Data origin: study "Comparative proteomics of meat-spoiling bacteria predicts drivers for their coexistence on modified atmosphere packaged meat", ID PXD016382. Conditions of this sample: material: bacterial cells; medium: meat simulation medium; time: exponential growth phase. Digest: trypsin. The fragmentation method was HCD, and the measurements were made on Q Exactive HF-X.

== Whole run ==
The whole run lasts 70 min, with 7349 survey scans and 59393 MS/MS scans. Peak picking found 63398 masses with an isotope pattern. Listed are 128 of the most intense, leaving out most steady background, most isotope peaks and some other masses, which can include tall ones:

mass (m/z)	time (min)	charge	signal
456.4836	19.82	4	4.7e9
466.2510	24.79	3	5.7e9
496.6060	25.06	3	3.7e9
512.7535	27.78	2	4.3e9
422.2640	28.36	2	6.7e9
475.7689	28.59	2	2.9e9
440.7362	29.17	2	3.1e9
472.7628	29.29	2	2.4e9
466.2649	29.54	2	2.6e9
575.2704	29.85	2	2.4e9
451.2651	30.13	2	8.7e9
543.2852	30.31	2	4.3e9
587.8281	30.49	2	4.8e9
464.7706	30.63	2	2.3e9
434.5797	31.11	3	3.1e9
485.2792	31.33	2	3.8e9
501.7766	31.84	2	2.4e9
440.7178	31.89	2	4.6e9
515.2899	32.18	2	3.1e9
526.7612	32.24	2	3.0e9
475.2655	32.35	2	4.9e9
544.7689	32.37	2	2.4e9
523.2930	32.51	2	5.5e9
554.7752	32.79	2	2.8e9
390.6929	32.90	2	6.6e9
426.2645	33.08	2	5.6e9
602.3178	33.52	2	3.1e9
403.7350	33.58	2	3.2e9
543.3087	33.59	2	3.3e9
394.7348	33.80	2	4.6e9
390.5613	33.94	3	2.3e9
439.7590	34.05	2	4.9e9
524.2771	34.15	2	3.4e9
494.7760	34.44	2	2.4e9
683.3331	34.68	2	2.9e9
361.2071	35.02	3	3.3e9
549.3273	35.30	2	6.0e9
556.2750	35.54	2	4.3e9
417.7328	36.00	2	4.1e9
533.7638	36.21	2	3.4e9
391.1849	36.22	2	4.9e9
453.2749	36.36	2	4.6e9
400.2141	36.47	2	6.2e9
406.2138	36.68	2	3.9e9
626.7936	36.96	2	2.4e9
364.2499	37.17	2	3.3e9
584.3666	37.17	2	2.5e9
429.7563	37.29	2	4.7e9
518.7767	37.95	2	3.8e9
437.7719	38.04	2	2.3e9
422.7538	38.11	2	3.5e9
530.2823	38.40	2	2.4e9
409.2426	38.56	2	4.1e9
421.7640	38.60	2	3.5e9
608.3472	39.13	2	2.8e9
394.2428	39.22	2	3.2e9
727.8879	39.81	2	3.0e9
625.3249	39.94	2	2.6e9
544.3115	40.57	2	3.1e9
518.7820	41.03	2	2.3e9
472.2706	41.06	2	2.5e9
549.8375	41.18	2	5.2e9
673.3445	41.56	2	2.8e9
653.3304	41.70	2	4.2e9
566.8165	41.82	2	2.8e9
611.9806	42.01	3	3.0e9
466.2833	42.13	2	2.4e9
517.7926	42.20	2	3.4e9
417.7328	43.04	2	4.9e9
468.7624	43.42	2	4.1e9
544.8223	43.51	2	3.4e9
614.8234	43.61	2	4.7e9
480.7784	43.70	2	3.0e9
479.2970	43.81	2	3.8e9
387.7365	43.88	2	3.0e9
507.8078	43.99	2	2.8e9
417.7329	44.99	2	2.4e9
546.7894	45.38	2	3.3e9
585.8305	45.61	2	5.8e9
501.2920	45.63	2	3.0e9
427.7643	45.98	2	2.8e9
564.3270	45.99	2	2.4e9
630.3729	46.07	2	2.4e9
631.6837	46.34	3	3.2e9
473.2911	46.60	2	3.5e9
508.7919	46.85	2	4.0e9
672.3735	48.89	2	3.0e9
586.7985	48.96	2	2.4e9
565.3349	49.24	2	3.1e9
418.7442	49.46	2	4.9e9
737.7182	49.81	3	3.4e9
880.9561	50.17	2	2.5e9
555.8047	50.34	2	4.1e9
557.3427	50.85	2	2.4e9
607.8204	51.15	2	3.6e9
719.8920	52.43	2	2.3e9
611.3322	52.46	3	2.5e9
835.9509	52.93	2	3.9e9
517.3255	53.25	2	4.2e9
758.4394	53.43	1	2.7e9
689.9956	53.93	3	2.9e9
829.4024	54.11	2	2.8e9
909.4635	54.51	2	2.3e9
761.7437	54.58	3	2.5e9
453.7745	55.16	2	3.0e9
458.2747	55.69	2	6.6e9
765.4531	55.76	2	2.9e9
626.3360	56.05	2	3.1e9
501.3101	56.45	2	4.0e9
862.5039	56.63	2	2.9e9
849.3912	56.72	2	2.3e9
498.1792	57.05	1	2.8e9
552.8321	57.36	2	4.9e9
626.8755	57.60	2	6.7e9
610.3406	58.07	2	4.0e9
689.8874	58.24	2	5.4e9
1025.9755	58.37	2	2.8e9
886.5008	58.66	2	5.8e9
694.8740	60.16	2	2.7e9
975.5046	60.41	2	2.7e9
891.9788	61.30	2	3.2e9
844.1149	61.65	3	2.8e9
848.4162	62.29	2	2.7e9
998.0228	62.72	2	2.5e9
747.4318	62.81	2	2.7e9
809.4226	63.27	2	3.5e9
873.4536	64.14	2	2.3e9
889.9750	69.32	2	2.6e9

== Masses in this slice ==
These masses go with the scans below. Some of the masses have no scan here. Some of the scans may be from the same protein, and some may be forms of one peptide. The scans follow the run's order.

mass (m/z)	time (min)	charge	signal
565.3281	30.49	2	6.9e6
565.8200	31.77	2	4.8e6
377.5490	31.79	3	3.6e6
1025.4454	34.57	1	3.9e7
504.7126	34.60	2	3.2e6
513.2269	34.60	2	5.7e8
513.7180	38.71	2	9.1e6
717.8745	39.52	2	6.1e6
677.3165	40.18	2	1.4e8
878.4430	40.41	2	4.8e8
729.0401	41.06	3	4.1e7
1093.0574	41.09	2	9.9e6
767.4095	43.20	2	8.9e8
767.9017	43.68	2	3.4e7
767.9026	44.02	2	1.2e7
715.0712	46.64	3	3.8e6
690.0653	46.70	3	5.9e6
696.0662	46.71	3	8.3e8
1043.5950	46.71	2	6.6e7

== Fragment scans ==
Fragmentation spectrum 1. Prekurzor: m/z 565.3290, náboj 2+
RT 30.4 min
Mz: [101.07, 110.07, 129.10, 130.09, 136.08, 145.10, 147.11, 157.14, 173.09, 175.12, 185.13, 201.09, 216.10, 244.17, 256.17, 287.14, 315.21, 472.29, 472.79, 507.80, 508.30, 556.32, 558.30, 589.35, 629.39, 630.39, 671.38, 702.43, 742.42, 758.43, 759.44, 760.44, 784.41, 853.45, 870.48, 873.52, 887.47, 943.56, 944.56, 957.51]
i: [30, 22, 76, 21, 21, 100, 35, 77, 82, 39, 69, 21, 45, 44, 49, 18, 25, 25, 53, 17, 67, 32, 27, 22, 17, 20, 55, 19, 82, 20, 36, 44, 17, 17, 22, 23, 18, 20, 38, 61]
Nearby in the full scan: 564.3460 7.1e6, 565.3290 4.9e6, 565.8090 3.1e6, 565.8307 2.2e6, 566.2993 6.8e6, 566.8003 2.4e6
Putative peptide: EALNLATNRK
P(correct): 90%
From: Oligopeptide ABC transporter, periplasmic oligopeptide-binding protein OppA (TC 3.A.1.5.1) (C122C_1639, A0A9Q3SX55)
Assignments: 173.09 -> a2+, 147.11 -> y1+, 556.32 -> parent-H2O++, 589.35 -> y5+, 130.09 -> y1-NH3+, 201.09 -> b2+, 702.43 -> y6+

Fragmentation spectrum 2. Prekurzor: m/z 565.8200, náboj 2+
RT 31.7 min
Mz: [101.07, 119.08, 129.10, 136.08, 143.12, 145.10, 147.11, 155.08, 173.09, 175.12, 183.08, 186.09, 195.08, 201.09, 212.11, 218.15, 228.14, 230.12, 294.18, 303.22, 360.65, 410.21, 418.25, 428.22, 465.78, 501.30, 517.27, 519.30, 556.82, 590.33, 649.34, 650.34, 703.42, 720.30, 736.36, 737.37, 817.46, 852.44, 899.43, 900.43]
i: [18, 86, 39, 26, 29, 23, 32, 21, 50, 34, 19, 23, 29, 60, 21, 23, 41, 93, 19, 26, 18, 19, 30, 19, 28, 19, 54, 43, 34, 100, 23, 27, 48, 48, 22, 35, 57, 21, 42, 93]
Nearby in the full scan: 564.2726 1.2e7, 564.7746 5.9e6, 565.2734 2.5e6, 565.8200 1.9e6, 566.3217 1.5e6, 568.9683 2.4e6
Compared with scan 1, the neutral mass is about 0.98 Da heavier. Recurring here: scan 1's b2+ and y1+. Shifted by that mass: that scan's y5+ to 590.33, y6+ to 703.42.
Putative peptide: EALNLATN[Deamidated]RK
P(correct): 99%
From: Oligopeptide ABC transporter, periplasmic oligopeptide-binding protein OppA (TC 3.A.1.5.1) (C122C_1639, A0A9Q3SX55)
Assignments: 590.33 -> y5+, 201.09 -> b2+, 817.46 -> y7+, 173.09 -> a2+, 703.42 -> y6+, 519.30 -> y4+, 129.10 -> y1-H2O+, 556.82 -> parent-H2O++, 147.11 -> y1+, 418.25 -> y3+, 465.78 -> y8++, 303.22 -> y2+, 183.08 -> b2-H2O+, 410.21 -> b4-H2O+, 428.22 -> b4+, 501.30 -> y9++

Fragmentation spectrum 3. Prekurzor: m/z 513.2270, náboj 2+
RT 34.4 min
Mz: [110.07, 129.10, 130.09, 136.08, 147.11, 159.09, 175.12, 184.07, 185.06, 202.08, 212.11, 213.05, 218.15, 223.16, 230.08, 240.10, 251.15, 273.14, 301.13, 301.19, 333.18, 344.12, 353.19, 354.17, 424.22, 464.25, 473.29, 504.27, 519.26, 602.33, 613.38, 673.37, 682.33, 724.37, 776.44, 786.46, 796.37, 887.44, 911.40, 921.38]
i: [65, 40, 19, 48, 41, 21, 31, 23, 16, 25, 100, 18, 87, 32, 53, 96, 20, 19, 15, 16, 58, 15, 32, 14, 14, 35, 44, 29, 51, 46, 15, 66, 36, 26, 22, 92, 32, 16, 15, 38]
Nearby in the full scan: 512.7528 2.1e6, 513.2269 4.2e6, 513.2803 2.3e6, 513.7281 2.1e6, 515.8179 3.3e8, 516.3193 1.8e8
Putative peptide: NDNYWDAK
P(correct): 99%
From: Oligopeptide ABC transporter, periplasmic oligopeptide-binding protein OppA (TC 3.A.1.5.1) (C122C_1639, A0A9Q3SX55)
Assignments: 218.15 -> y2+, 333.18 -> y3+, 230.08 -> b2+, 519.26 -> y4+, 136.08 -> imm Y, 147.11 -> y1+, 129.10 -> y1-H2O+, 682.33 -> y5+, 796.37 -> y6+, 202.08 -> a2+, 159.09 -> imm W, 130.09 -> y1-NH3+, 213.05 -> b2-NH3+, 911.40 -> y7+, 344.12 -> b3+

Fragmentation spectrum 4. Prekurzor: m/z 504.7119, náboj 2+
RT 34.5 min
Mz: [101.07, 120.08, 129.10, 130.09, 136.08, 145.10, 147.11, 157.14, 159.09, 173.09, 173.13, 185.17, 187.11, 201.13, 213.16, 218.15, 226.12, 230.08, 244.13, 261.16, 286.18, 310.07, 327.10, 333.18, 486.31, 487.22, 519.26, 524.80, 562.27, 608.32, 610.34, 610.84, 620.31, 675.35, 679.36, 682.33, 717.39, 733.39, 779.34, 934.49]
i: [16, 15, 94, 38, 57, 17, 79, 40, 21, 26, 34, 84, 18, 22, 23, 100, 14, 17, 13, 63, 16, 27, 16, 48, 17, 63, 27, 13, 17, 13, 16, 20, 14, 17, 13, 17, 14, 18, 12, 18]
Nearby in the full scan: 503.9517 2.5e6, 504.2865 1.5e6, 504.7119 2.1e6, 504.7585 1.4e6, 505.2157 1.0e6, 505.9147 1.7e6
Relative to scan 3, the neutral mass is about 17.03 Da lighter. The peaks in common include scan 3's b2+, y1+, y2+, y3+, y4+ and y5+. Shifted by that mass: scan 3's b3+ to 327.10, y6+ to 779.34.
Putative peptide: NDN[Ammonia-loss]YWDAK
P(correct): 75%
Alternatives: other, 25%
From: Oligopeptide ABC transporter, periplasmic oligopeptide-binding protein OppA (TC 3.A.1.5.1) (C122C_1639, A0A9Q3SX55), if the peptide is right
Assignments: 218.15 -> y2+, 129.10 -> y1-H2O+, 147.11 -> y1+, 136.08 -> imm Y, 333.18 -> y3+, 130.09 -> y1-NH3+, 310.07 -> b3-NH3+, 519.26 -> y4+, 201.13 -> y2-NH3+, 159.09 -> imm W, 230.08 -> b2+, 682.33 -> y5+, 327.10 -> b3+, 779.34 -> y6+

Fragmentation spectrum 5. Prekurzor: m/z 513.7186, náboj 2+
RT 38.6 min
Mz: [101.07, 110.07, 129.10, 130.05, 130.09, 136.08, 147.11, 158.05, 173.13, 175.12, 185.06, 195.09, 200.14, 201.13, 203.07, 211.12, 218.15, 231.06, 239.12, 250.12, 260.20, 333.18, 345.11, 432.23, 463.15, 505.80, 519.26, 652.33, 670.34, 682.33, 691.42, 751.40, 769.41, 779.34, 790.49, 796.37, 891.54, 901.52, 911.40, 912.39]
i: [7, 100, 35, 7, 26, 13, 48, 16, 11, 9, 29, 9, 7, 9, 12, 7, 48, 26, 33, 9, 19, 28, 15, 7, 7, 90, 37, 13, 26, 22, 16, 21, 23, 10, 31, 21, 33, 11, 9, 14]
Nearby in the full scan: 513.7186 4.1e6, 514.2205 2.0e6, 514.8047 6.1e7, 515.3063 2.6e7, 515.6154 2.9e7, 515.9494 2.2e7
Compared with scan 3, the neutral mass is about 0.98 Da heavier. Shared peaks include that scan's y1+, y2+, y3+, y4+, y5+, y6+ and y7+. Shifted by that mass: that scan's b2+ to 231.06, b3+ to 345.11.
Putative peptide: N[Deamidated]DNYWDAK
P(correct): 98%
From: Oligopeptide ABC transporter, periplasmic oligopeptide-binding protein OppA (TC 3.A.1.5.1) (C122C_1639, A0A9Q3SX55)
Assignments: 218.15 -> y2+, 147.11 -> y1+, 519.26 -> y4+, 129.10 -> y1-H2O+, 333.18 -> y3+, 231.06 -> b2+, 130.09 -> y1-NH3+, 682.33 -> y5+, 796.37 -> y6+, 345.11 -> b3+, 136.08 -> imm Y, 203.07 -> a2+, 779.34 -> y6-NH3+, 201.13 -> y2-NH3+, 911.40 -> y7+, 200.14 -> y2-H2O+

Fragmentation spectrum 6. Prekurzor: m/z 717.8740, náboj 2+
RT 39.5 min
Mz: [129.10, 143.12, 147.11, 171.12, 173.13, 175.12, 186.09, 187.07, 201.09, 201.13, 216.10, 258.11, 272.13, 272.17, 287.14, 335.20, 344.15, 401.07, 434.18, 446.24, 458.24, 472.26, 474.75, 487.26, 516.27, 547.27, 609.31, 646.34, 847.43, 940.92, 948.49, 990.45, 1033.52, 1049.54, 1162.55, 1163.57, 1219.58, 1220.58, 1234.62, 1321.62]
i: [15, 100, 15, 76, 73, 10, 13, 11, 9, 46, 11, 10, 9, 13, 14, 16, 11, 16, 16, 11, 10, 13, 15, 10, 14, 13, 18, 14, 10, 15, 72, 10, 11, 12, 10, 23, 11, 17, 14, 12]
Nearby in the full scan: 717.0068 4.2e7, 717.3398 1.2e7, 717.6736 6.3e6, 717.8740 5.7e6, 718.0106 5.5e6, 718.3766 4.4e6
Putative peptide: SIANTPELYNANK
P(correct): 99%
From: Oligopeptide ABC transporter, periplasmic oligopeptide-binding protein OppA (TC 3.A.1.5.1) (C122C_1639, A0A9Q3SX55)
Assignments: 173.13 -> a2+, 948.49 -> y8+, 201.13 -> b2+, 609.31 -> y5+, 147.11 -> y1+, 129.10 -> y1-H2O+, 474.75 -> y8++, 287.14 -> int(ANT), 1234.62 -> y11+, 516.27 -> y9-H2O++, 186.09 -> int(AN), 272.17 -> b3+, 1049.54 -> y9+, 446.24 -> y4+, 216.10 -> int(NT), 487.26 -> b5+

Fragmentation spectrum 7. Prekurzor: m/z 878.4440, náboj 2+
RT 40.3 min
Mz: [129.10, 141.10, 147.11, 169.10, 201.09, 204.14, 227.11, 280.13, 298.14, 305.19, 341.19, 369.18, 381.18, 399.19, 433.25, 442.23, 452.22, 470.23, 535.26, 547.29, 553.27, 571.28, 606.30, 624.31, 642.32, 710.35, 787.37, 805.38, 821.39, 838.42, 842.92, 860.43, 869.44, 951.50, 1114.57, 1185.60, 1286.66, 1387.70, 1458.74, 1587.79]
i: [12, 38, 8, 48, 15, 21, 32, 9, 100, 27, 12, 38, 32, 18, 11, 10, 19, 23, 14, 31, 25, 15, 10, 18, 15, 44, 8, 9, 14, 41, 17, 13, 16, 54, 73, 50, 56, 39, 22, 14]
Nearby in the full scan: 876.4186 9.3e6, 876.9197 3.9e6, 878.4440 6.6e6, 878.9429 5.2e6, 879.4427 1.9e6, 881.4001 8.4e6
Putative peptide: APEATTAYLQYNQTGK
P(correct): 99%
From: Oligopeptide ABC transporter, periplasmic oligopeptide-binding protein OppA (TC 3.A.1.5.1) (C122C_1639, A0A9Q3SX55)
Assignments: 298.14 -> b3+, 1114.57 -> y9+, 1286.66 -> y11+, 951.50 -> y8+, 1185.60 -> y10+, 169.10 -> b2+, 710.35 -> y6+, 838.42 -> y7+, 1387.70 -> y12+, 141.10 -> a2+, 369.18 -> b4+, 227.11 -> int(PE), 547.29 -> y5+, 305.19 -> y3+, 553.27 -> b6-H2O+, 470.23 -> b5+, 1458.74 -> y13+, 204.14 -> y2+, 452.22 -> b5-H2O+, 624.31 -> b7-H2O+, 399.19 -> int(PEAT), 842.92 -> y15++, 869.44 -> parent-H2O++, 571.28 -> b6+, 201.09 -> int(EA), 642.32 -> b7+, 1587.79 -> y14+, 821.39 -> y7-NH3+, 129.10 -> y1-H2O+, 341.19 -> a4+, 433.25 -> y4+, 442.23 -> a5+, 805.38 -> b8+, 280.13 -> b3-H2O+, 147.11 -> y1+, 787.37 -> b8-H2O+

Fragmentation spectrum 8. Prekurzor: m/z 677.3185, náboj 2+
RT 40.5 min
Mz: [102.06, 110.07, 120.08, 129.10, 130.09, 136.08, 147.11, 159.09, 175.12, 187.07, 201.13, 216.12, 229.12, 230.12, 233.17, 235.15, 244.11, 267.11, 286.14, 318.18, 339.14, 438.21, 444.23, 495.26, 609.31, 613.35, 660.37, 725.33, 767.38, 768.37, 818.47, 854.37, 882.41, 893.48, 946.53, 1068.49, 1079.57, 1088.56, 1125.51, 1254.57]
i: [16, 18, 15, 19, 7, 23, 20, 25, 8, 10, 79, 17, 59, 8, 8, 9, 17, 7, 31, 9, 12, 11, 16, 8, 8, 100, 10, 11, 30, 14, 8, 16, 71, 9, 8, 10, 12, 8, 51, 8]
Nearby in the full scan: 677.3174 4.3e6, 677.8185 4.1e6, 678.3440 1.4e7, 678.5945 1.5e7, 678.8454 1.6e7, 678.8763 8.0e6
Putative peptide: VEGWN[Deamidated]GTNNSFK
P(correct): 98%
From: Oligopeptide ABC transporter, periplasmic oligopeptide-binding protein OppA (TC 3.A.1.5.1) (C122C_1639, A0A9Q3SX55)
Assignments: 201.13 -> a2+, 882.41 -> y8+, 229.12 -> b2+, 1125.51 -> y10+, 286.14 -> b3+, 767.38 -> y7+, 159.09 -> imm W, 147.11 -> y1+, 129.10 -> y1-H2O+, 102.06 -> imm E, 120.08 -> imm F, 1068.49 -> y9+, 187.07 -> int(EG), 495.26 -> y4+, 609.31 -> y5+, 130.09 -> y1-NH3+

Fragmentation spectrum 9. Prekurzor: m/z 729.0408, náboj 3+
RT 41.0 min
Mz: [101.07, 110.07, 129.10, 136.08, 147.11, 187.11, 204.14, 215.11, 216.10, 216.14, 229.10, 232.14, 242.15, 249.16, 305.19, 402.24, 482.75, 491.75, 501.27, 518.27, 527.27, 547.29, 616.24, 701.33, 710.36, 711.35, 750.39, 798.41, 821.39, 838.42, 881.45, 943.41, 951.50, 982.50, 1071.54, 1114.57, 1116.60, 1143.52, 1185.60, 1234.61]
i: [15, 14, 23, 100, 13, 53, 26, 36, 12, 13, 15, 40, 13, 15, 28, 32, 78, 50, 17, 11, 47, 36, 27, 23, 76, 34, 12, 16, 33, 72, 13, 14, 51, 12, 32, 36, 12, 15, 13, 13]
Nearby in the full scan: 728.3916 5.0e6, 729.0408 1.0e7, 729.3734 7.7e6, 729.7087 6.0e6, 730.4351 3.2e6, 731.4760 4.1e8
Against scan 7, this peptide measures about 429.23 Da heavier. The peaks in common include scan 7's y2+, y3+, y5+, y6+, y7+, y8+, y9+ and y10+. Moved by the same mass: scan 7's b4+ to 798.41 (b8+ here), b7+ to 1071.54 (b11+ here), b8+ to 1234.61 (b12+ here).
Putative peptide: DVSKAPEATTAYLQYNQTGK
P(correct): 99%
From: Oligopeptide ABC transporter, periplasmic oligopeptide-binding protein OppA (TC 3.A.1.5.1) (C122C_1639, A0A9Q3SX55)
Assignments: 136.08 -> imm Y, 710.36 -> y6+, 838.42 -> y7+, 187.11 -> a2+, 951.50 -> y8+, 491.75 -> b10-H2O++, 527.27 -> b11-H2O++, 1114.57 -> y9+, 215.11 -> b2+, 547.29 -> y5+, 821.39 -> y7-NH3+, 1071.54 -> b11+, 305.19 -> y3+, 204.14 -> y2+, 129.10 -> y1-H2O+, 501.27 -> b5+, 798.41 -> b8+, 101.07 -> imm Q, 881.45 -> b9-H2O+, 1234.61 -> b12+, 1185.60 -> y10+, 216.14 -> int(SK), 147.11 -> y1+, 242.15 -> int(LQ), 982.50 -> b10-H2O+

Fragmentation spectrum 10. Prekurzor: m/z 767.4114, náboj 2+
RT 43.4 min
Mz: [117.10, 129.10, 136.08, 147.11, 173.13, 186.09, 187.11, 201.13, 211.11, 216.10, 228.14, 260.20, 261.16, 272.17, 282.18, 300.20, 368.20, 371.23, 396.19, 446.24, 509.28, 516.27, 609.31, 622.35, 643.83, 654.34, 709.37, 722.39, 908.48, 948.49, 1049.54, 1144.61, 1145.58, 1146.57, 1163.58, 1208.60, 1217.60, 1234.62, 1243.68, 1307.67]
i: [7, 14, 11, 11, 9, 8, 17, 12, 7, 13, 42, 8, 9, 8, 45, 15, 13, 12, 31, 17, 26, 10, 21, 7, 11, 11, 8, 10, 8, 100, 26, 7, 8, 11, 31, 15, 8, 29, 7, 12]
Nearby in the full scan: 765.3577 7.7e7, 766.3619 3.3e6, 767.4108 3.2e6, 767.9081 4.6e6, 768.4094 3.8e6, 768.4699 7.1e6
Relative to scan 6, this peptide measures about 99.07 Da heavier. Recurring here: that scan's y1+, y4+, y5+, y8+, y9+ and y11+. Moved by the same mass: scan 6's b2+ to 300.20 (b3+ here), b3+ to 371.23 (b4+ here).
Putative peptide: VSIANTPELYNANK
P(correct): 99%
From: Oligopeptide ABC transporter, periplasmic oligopeptide-binding protein OppA (TC 3.A.1.5.1) (C122C_1639, A0A9Q3SX55)
Assignments: 948.49 -> y8+, 282.18 -> b3-H2O+, 1163.58 -> y10+, 1234.62 -> y11+, 1049.54 -> y9+, 609.31 -> y5+, 446.24 -> y4+, 187.11 -> b2+, 300.20 -> b3+, 129.10 -> y1-H2O+, 216.10 -> int(NT), 371.23 -> b4+, 201.13 -> int(SI), 1146.57 -> y10-NH3+, 136.08 -> imm Y, 147.11 -> y1+, 722.39 -> y6+, 516.27 -> y9-H2O++, 173.13 -> int(SI-CO), 261.16 -> y2+, 186.09 -> int(AN), 1145.58 -> y10-H2O+, 1217.60 -> y11-NH3+, 272.17 -> int(SIA), 709.37 -> y13-NH3++, 908.48 -> b9-NH3+

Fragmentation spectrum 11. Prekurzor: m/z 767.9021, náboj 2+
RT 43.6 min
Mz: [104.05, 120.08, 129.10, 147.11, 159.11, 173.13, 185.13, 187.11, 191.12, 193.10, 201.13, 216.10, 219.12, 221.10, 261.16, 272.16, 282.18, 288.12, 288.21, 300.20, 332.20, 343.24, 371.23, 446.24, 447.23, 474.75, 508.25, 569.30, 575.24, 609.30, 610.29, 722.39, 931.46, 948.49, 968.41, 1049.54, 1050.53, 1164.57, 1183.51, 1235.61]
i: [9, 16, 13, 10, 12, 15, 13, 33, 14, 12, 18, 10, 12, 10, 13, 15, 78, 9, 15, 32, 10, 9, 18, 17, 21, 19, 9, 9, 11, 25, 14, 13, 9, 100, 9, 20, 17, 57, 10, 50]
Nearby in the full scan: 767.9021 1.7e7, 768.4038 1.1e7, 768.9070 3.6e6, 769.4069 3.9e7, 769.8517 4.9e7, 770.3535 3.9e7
Against scan 10, the neutral mass is about 0.98 Da heavier. The peaks in common include that scan's b4+, y1+, y2+, y4+, y5+, y6+, y8+ and y9+. Moved by the same mass: scan 10's y10+ to 1164.57, y11+ to 1235.61.
Putative peptide: VSIAN[Deamidated]TPELYNANK
P(correct): 98%
From: Oligopeptide ABC transporter, periplasmic oligopeptide-binding protein OppA (TC 3.A.1.5.1) (C122C_1639, A0A9Q3SX55)
Assignments: 948.49 -> y8+, 282.18 -> b3-H2O+, 1164.57 -> y10+, 1235.61 -> y11+, 187.11 -> b2+, 300.20 -> b3+, 609.30 -> y5+, 1049.54 -> y9+, 474.75 -> y8++, 371.23 -> b4+, 201.13 -> int(SI), 446.24 -> y4+, 173.13 -> int(SI-CO), 272.16 -> int(SIA), 129.10 -> y1-H2O+, 722.39 -> y6+, 261.16 -> y2+, 185.13 -> int(IA), 159.11 -> a2+, 332.20 -> y3+, 147.11 -> y1+, 569.30 -> b6-H2O+, 931.46 -> y8-NH3+, 343.24 -> a4+, 288.12 -> int(AN[Deamidated]T)

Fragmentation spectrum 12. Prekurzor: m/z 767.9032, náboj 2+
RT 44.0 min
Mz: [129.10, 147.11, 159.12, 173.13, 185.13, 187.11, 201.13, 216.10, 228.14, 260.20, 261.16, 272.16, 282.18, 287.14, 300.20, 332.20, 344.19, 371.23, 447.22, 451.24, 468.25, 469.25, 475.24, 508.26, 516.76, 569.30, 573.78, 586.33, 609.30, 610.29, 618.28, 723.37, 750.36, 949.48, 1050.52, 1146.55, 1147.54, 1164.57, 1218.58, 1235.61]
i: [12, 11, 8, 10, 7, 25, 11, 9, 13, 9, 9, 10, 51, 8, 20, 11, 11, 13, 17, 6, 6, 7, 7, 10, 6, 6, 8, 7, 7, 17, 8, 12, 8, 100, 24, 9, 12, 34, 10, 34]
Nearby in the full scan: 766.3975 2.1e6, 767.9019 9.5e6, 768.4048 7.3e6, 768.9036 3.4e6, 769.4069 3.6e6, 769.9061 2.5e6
Same precursor as scan 11 and at about the same time. A modification may sit on another residue here, which would move the fragments between the two sites. Recurring here: that scan's b2+, b3+, b4+, y1+, y2+, y3+, y10+ and y11+.
Putative peptide: VSIANTPELYN[Deamidated]ANK
P(correct): 98%
From: Oligopeptide ABC transporter, periplasmic oligopeptide-binding protein OppA (TC 3.A.1.5.1) (C122C_1639, A0A9Q3SX55)
Assignments: 949.48 -> y8+, 282.18 -> b3-H2O+, 1235.61 -> y11+, 1164.57 -> y10+, 187.11 -> b2+, 1050.52 -> y9+, 300.20 -> b3+, 447.22 -> y4+, 610.29 -> y5+, 371.23 -> b4+, 129.10 -> y1-H2O+, 1147.54 -> y10-NH3+, 723.37 -> y6+, 147.11 -> y1+, 201.13 -> int(SI), 332.20 -> y3+, 173.13 -> int(SI-CO), 272.16 -> int(SIA), 1218.58 -> y11-NH3+, 1146.55 -> y10-H2O+, 216.10 -> int(NT), 261.16 -> y2+, 159.12 -> a2+, 573.78 -> y10-H2O++, 287.14 -> int(ANT), 618.28 -> int(PELYN[Deamidated]), 475.24 -> y8++, 609.30 -> y11-H2O++, 185.13 -> int(IA), 586.33 -> b6+, 516.76 -> y9-H2O++, 468.25 -> b5-NH3+, 569.30 -> b6-NH3+

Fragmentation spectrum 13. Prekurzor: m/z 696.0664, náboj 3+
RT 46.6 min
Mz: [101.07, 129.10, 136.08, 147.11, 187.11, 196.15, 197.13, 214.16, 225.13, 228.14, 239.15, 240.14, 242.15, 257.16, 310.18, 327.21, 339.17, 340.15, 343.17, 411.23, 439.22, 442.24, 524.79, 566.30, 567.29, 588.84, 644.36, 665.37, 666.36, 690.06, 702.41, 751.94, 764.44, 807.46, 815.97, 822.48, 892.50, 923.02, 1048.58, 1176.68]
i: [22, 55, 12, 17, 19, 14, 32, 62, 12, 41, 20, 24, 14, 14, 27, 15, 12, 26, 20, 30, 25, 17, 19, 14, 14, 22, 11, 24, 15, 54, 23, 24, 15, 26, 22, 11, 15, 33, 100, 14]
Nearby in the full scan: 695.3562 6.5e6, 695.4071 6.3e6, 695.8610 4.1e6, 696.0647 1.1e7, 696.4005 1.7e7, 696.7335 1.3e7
Putative peptide: QIDVQVVQKPETAVQLYK
P(correct): 99%
From: Oligopeptide ABC transporter, periplasmic oligopeptide-binding protein OppA (TC 3.A.1.5.1) (C122C_1639, A0A9Q3SX55)
Assignments: 1048.58 -> y9+, 214.16 -> a2+, 129.10 -> y1-H2O+, 690.06 -> parent-H2O+++, 228.14 -> int(VQ), 923.02 -> y16++, 310.18 -> y2+, 807.46 -> y14-NH3++, 340.15 -> b3-NH3+, 439.22 -> b4-NH3+, 665.37 -> b6-H2O+, 751.94 -> y13++, 702.41 -> y12++, 101.07 -> a1+, 815.97 -> y14++, 588.84 -> y10++, 343.17 -> int(DVQ), 524.79 -> y9++, 442.24 -> int(DVQV), 147.11 -> y1+, 764.44 -> b7-H2O+, 892.50 -> b8-H2O+, 327.21 -> int(VQV), 257.16 -> int(QK), 566.30 -> b5-H2O+, 1176.68 -> y10+, 567.29 -> b5-NH3+, 242.15 -> b2+, 225.13 -> b2-NH3+, 136.08 -> imm Y, 339.17 -> b3-H2O+, 822.48 -> y7+, 644.36 -> y11-NH3++

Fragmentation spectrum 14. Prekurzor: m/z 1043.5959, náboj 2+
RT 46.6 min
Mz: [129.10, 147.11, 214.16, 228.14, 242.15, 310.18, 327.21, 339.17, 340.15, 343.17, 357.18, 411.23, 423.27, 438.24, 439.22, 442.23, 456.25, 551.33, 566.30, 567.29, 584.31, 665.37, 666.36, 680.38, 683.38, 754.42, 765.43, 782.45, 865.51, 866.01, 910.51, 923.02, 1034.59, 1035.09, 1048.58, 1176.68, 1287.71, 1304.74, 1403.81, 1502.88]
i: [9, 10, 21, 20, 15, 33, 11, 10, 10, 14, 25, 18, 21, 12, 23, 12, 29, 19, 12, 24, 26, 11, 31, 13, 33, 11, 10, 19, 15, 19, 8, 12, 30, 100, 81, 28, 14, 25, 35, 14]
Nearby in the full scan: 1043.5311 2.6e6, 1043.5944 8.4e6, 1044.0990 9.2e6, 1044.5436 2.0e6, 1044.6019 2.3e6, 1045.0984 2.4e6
The same neutral mass as scan 13, in a different charge state and at about the same time. Shared peaks include that scan's b2+, y1+, y2+, y9+, y10+ and y16++.
Putative peptide: QIDVQVVQKPETAVQLYK
P(correct): 99%
From: Oligopeptide ABC transporter, periplasmic oligopeptide-binding protein OppA (TC 3.A.1.5.1) (C122C_1639, A0A9Q3SX55)
Assignments: 1035.09 -> parent-NH3++, 1048.58 -> y9+, 1403.81 -> y12+, 310.18 -> y2+, 683.38 -> b6+, 666.36 -> b6-NH3+, 1034.59 -> parent-H2O++, 456.25 -> b4+, 1176.68 -> y10+, 584.31 -> b5+, 1304.74 -> y11+, 357.18 -> b3+, 567.29 -> b5-NH3+, 439.22 -> b4-NH3+, 214.16 -> a2+, 423.27 -> y3+, 228.14 -> int(VQ), 551.33 -> y4+, 782.45 -> b7+, 866.01 -> y15++ M+1, 242.15 -> b2+, 865.51 -> y15++, 343.17 -> int(DVQ), 1502.88 -> y13+, 1287.71 -> y11-NH3+, 442.23 -> int(DVQV), 438.24 -> b4-H2O+, 923.02 -> y16++, 566.30 -> b5-H2O+, 665.37 -> b6-H2O+, 327.21 -> int(VQV), 340.15 -> b3-NH3+, 765.43 -> b7-NH3+, 147.11 -> y1+, 339.17 -> b3-H2O+, 129.10 -> y1-H2O+, 910.51 -> b8+

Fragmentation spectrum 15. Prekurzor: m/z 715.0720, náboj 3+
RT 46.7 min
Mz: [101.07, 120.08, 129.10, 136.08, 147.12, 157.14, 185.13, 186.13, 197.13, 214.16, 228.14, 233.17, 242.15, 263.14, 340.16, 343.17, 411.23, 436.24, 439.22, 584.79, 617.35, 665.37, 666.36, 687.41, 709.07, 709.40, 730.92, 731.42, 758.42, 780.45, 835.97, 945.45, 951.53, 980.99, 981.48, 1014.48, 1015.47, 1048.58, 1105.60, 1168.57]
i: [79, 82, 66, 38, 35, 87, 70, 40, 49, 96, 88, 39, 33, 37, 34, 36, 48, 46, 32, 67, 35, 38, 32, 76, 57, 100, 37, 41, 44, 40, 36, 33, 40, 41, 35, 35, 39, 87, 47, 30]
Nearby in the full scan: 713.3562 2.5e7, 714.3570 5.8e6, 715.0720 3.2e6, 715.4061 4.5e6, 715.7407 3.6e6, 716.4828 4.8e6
Putative peptide: QIDVQVVQK[Carbamidomethyl]PETAVQLYK
P(correct): 25%
Alternatives: QIDVQVVQKPE[Carbamidomethyl]TAVQLYK, 10%; other, 65%
The site of the modification is ambiguous.
From: Oligopeptide ABC transporter, periplasmic oligopeptide-binding protein OppA (TC 3.A.1.5.1) (C122C_1639, A0A9Q3SX55), if the peptide is right
Assignments (best match): 709.40 -> parent-NH3+++, 214.16 -> a2+, 1048.58 -> y9+, 101.07 -> a1+, 129.10 -> y1-H2O+, 709.07 -> parent-H2O+++, 731.42 -> y12++ M+1, 780.45 -> y13++, 951.53 -> y16++, 136.08 -> imm Y, 665.37 -> b6-H2O+, 730.92 -> y12++, 835.97 -> y14-NH3++, 343.17 -> int(DVQ), 147.12 -> y1+, 617.35 -> y10++, 340.16 -> b3-NH3+, 242.15 -> b2+, 439.22 -> b4-NH3+, 666.36 -> b6-NH3+

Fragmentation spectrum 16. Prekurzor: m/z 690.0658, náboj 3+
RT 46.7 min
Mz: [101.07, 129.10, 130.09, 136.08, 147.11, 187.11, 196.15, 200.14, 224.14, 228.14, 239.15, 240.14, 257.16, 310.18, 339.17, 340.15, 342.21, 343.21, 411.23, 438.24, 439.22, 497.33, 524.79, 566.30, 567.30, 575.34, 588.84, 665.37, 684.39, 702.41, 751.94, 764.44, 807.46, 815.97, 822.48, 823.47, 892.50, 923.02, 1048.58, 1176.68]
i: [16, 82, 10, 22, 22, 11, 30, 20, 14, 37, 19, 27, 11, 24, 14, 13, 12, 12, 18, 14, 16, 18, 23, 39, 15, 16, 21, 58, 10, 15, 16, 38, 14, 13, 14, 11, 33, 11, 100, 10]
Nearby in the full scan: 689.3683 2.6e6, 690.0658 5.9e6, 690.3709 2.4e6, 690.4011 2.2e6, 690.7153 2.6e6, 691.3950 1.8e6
Against scan 14, this peptide measures about 18.00 Da lighter. Shared peaks include scan 14's y1+, y2+, y9+ and y10+. Moved by the same mass: that scan's b4+ to 438.24, b5+ to 566.30, b6+ to 665.37, b7+ to 764.44, b8+ to 892.50.
Putative peptide: QID[Dehydrated]VQVVQKPETAVQLYK
P(correct): 50%
Alternatives: other, 50%
From: Oligopeptide ABC transporter, periplasmic oligopeptide-binding protein OppA (TC 3.A.1.5.1) (C122C_1639, A0A9Q3SX55), if the peptide is right
Assignments: 1048.58 -> y9+, 129.10 -> y1-H2O+, 665.37 -> b6+, 566.30 -> b5+, 764.44 -> b7+, 228.14 -> int(VQ), 892.50 -> b8+, 310.18 -> y2+, 524.79 -> y9++, 147.11 -> y1+, 136.08 -> imm Y, 588.84 -> y10++, 200.14 -> int(VQ-CO), 751.94 -> y13++, 101.07 -> a1+, 702.41 -> y12++, 339.17 -> b3+, 807.46 -> y14-NH3++, 224.14 -> b2-H2O+, 822.48 -> y7+, 438.24 -> b4+, 815.97 -> y14++, 257.16 -> int(QK), 130.09 -> y1-NH3+, 1176.68 -> y10+, 684.39 -> parent-NH3+++

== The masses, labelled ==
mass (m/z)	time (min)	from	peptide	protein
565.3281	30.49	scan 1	EALNLATNRK	Oligopeptide ABC transporter, periplasmic oligopeptide-binding protein OppA (TC 3.A.1.5.1) (A0A9Q3SX55)
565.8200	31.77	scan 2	EALNLATN[Deamidated]RK	Oligopeptide ABC transporter, periplasmic oligopeptide-binding protein OppA (TC 3.A.1.5.1) (A0A9Q3SX55)
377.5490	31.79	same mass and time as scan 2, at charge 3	EALNLATN[Deamidated]RK	Oligopeptide ABC transporter, periplasmic oligopeptide-binding protein OppA (TC 3.A.1.5.1) (A0A9Q3SX55)
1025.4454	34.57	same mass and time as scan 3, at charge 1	NDNYWDAK	Oligopeptide ABC transporter, periplasmic oligopeptide-binding protein OppA (TC 3.A.1.5.1) (A0A9Q3SX55)
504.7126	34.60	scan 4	NDN[Ammonia-loss]YWDAK (uncertain)	Oligopeptide ABC transporter, periplasmic oligopeptide-binding protein OppA (TC 3.A.1.5.1) (A0A9Q3SX55), if the peptide is right
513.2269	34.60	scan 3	NDNYWDAK	Oligopeptide ABC transporter, periplasmic oligopeptide-binding protein OppA (TC 3.A.1.5.1) (A0A9Q3SX55)
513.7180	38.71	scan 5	N[Deamidated]DNYWDAK	Oligopeptide ABC transporter, periplasmic oligopeptide-binding protein OppA (TC 3.A.1.5.1) (A0A9Q3SX55)
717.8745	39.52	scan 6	SIANTPELYNANK	Oligopeptide ABC transporter, periplasmic oligopeptide-binding protein OppA (TC 3.A.1.5.1) (A0A9Q3SX55)
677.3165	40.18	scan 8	VEGWN[Deamidated]GTNNSFK	Oligopeptide ABC transporter, periplasmic oligopeptide-binding protein OppA (TC 3.A.1.5.1) (A0A9Q3SX55)
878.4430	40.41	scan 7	APEATTAYLQYNQTGK	Oligopeptide ABC transporter, periplasmic oligopeptide-binding protein OppA (TC 3.A.1.5.1) (A0A9Q3SX55)
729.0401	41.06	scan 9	DVSKAPEATTAYLQYNQTGK	Oligopeptide ABC transporter, periplasmic oligopeptide-binding protein OppA (TC 3.A.1.5.1) (A0A9Q3SX55)
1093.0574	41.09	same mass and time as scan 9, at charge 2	DVSKAPEATTAYLQYNQTGK	Oligopeptide ABC transporter, periplasmic oligopeptide-binding protein OppA (TC 3.A.1.5.1) (A0A9Q3SX55)
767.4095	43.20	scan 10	VSIANTPELYNANK	Oligopeptide ABC transporter, periplasmic oligopeptide-binding protein OppA (TC 3.A.1.5.1) (A0A9Q3SX55)
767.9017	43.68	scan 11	VSIAN[Deamidated]TPELYNANK	Oligopeptide ABC transporter, periplasmic oligopeptide-binding protein OppA (TC 3.A.1.5.1) (A0A9Q3SX55)
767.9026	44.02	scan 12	VSIANTPELYN[Deamidated]ANK	Oligopeptide ABC transporter, periplasmic oligopeptide-binding protein OppA (TC 3.A.1.5.1) (A0A9Q3SX55)
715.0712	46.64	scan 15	QIDVQVVQK[Carbamidomethyl]PETAVQLYK (only a guess)	Oligopeptide ABC transporter, periplasmic oligopeptide-binding protein OppA (TC 3.A.1.5.1) (A0A9Q3SX55), if the peptide is right
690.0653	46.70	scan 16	QID[Dehydrated]VQVVQKPETAVQLYK (uncertain)	Oligopeptide ABC transporter, periplasmic oligopeptide-binding protein OppA (TC 3.A.1.5.1) (A0A9Q3SX55), if the peptide is right
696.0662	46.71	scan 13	QIDVQVVQKPETAVQLYK	Oligopeptide ABC transporter, periplasmic oligopeptide-binding protein OppA (TC 3.A.1.5.1) (A0A9Q3SX55)
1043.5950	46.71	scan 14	QIDVQVVQKPETAVQLYK	Oligopeptide ABC transporter, periplasmic oligopeptide-binding protein OppA (TC 3.A.1.5.1) (A0A9Q3SX55)

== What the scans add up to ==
- Scans 1, 2, 3, 5, 6, 7, 8, 9, 10, 11, 12, 13 and 14: 8 peptides of Oligopeptide ABC transporter, periplasmic oligopeptide-binding protein OppA (TC 3.A.1.5.1) (C122C_1639, A0A9Q3SX55). These scans cover residues 215-226, 230-237, 243-260, 267-280, 284-303 and 314-323 of its 545 residues. Scans 4, 15 and 16 may belong here too.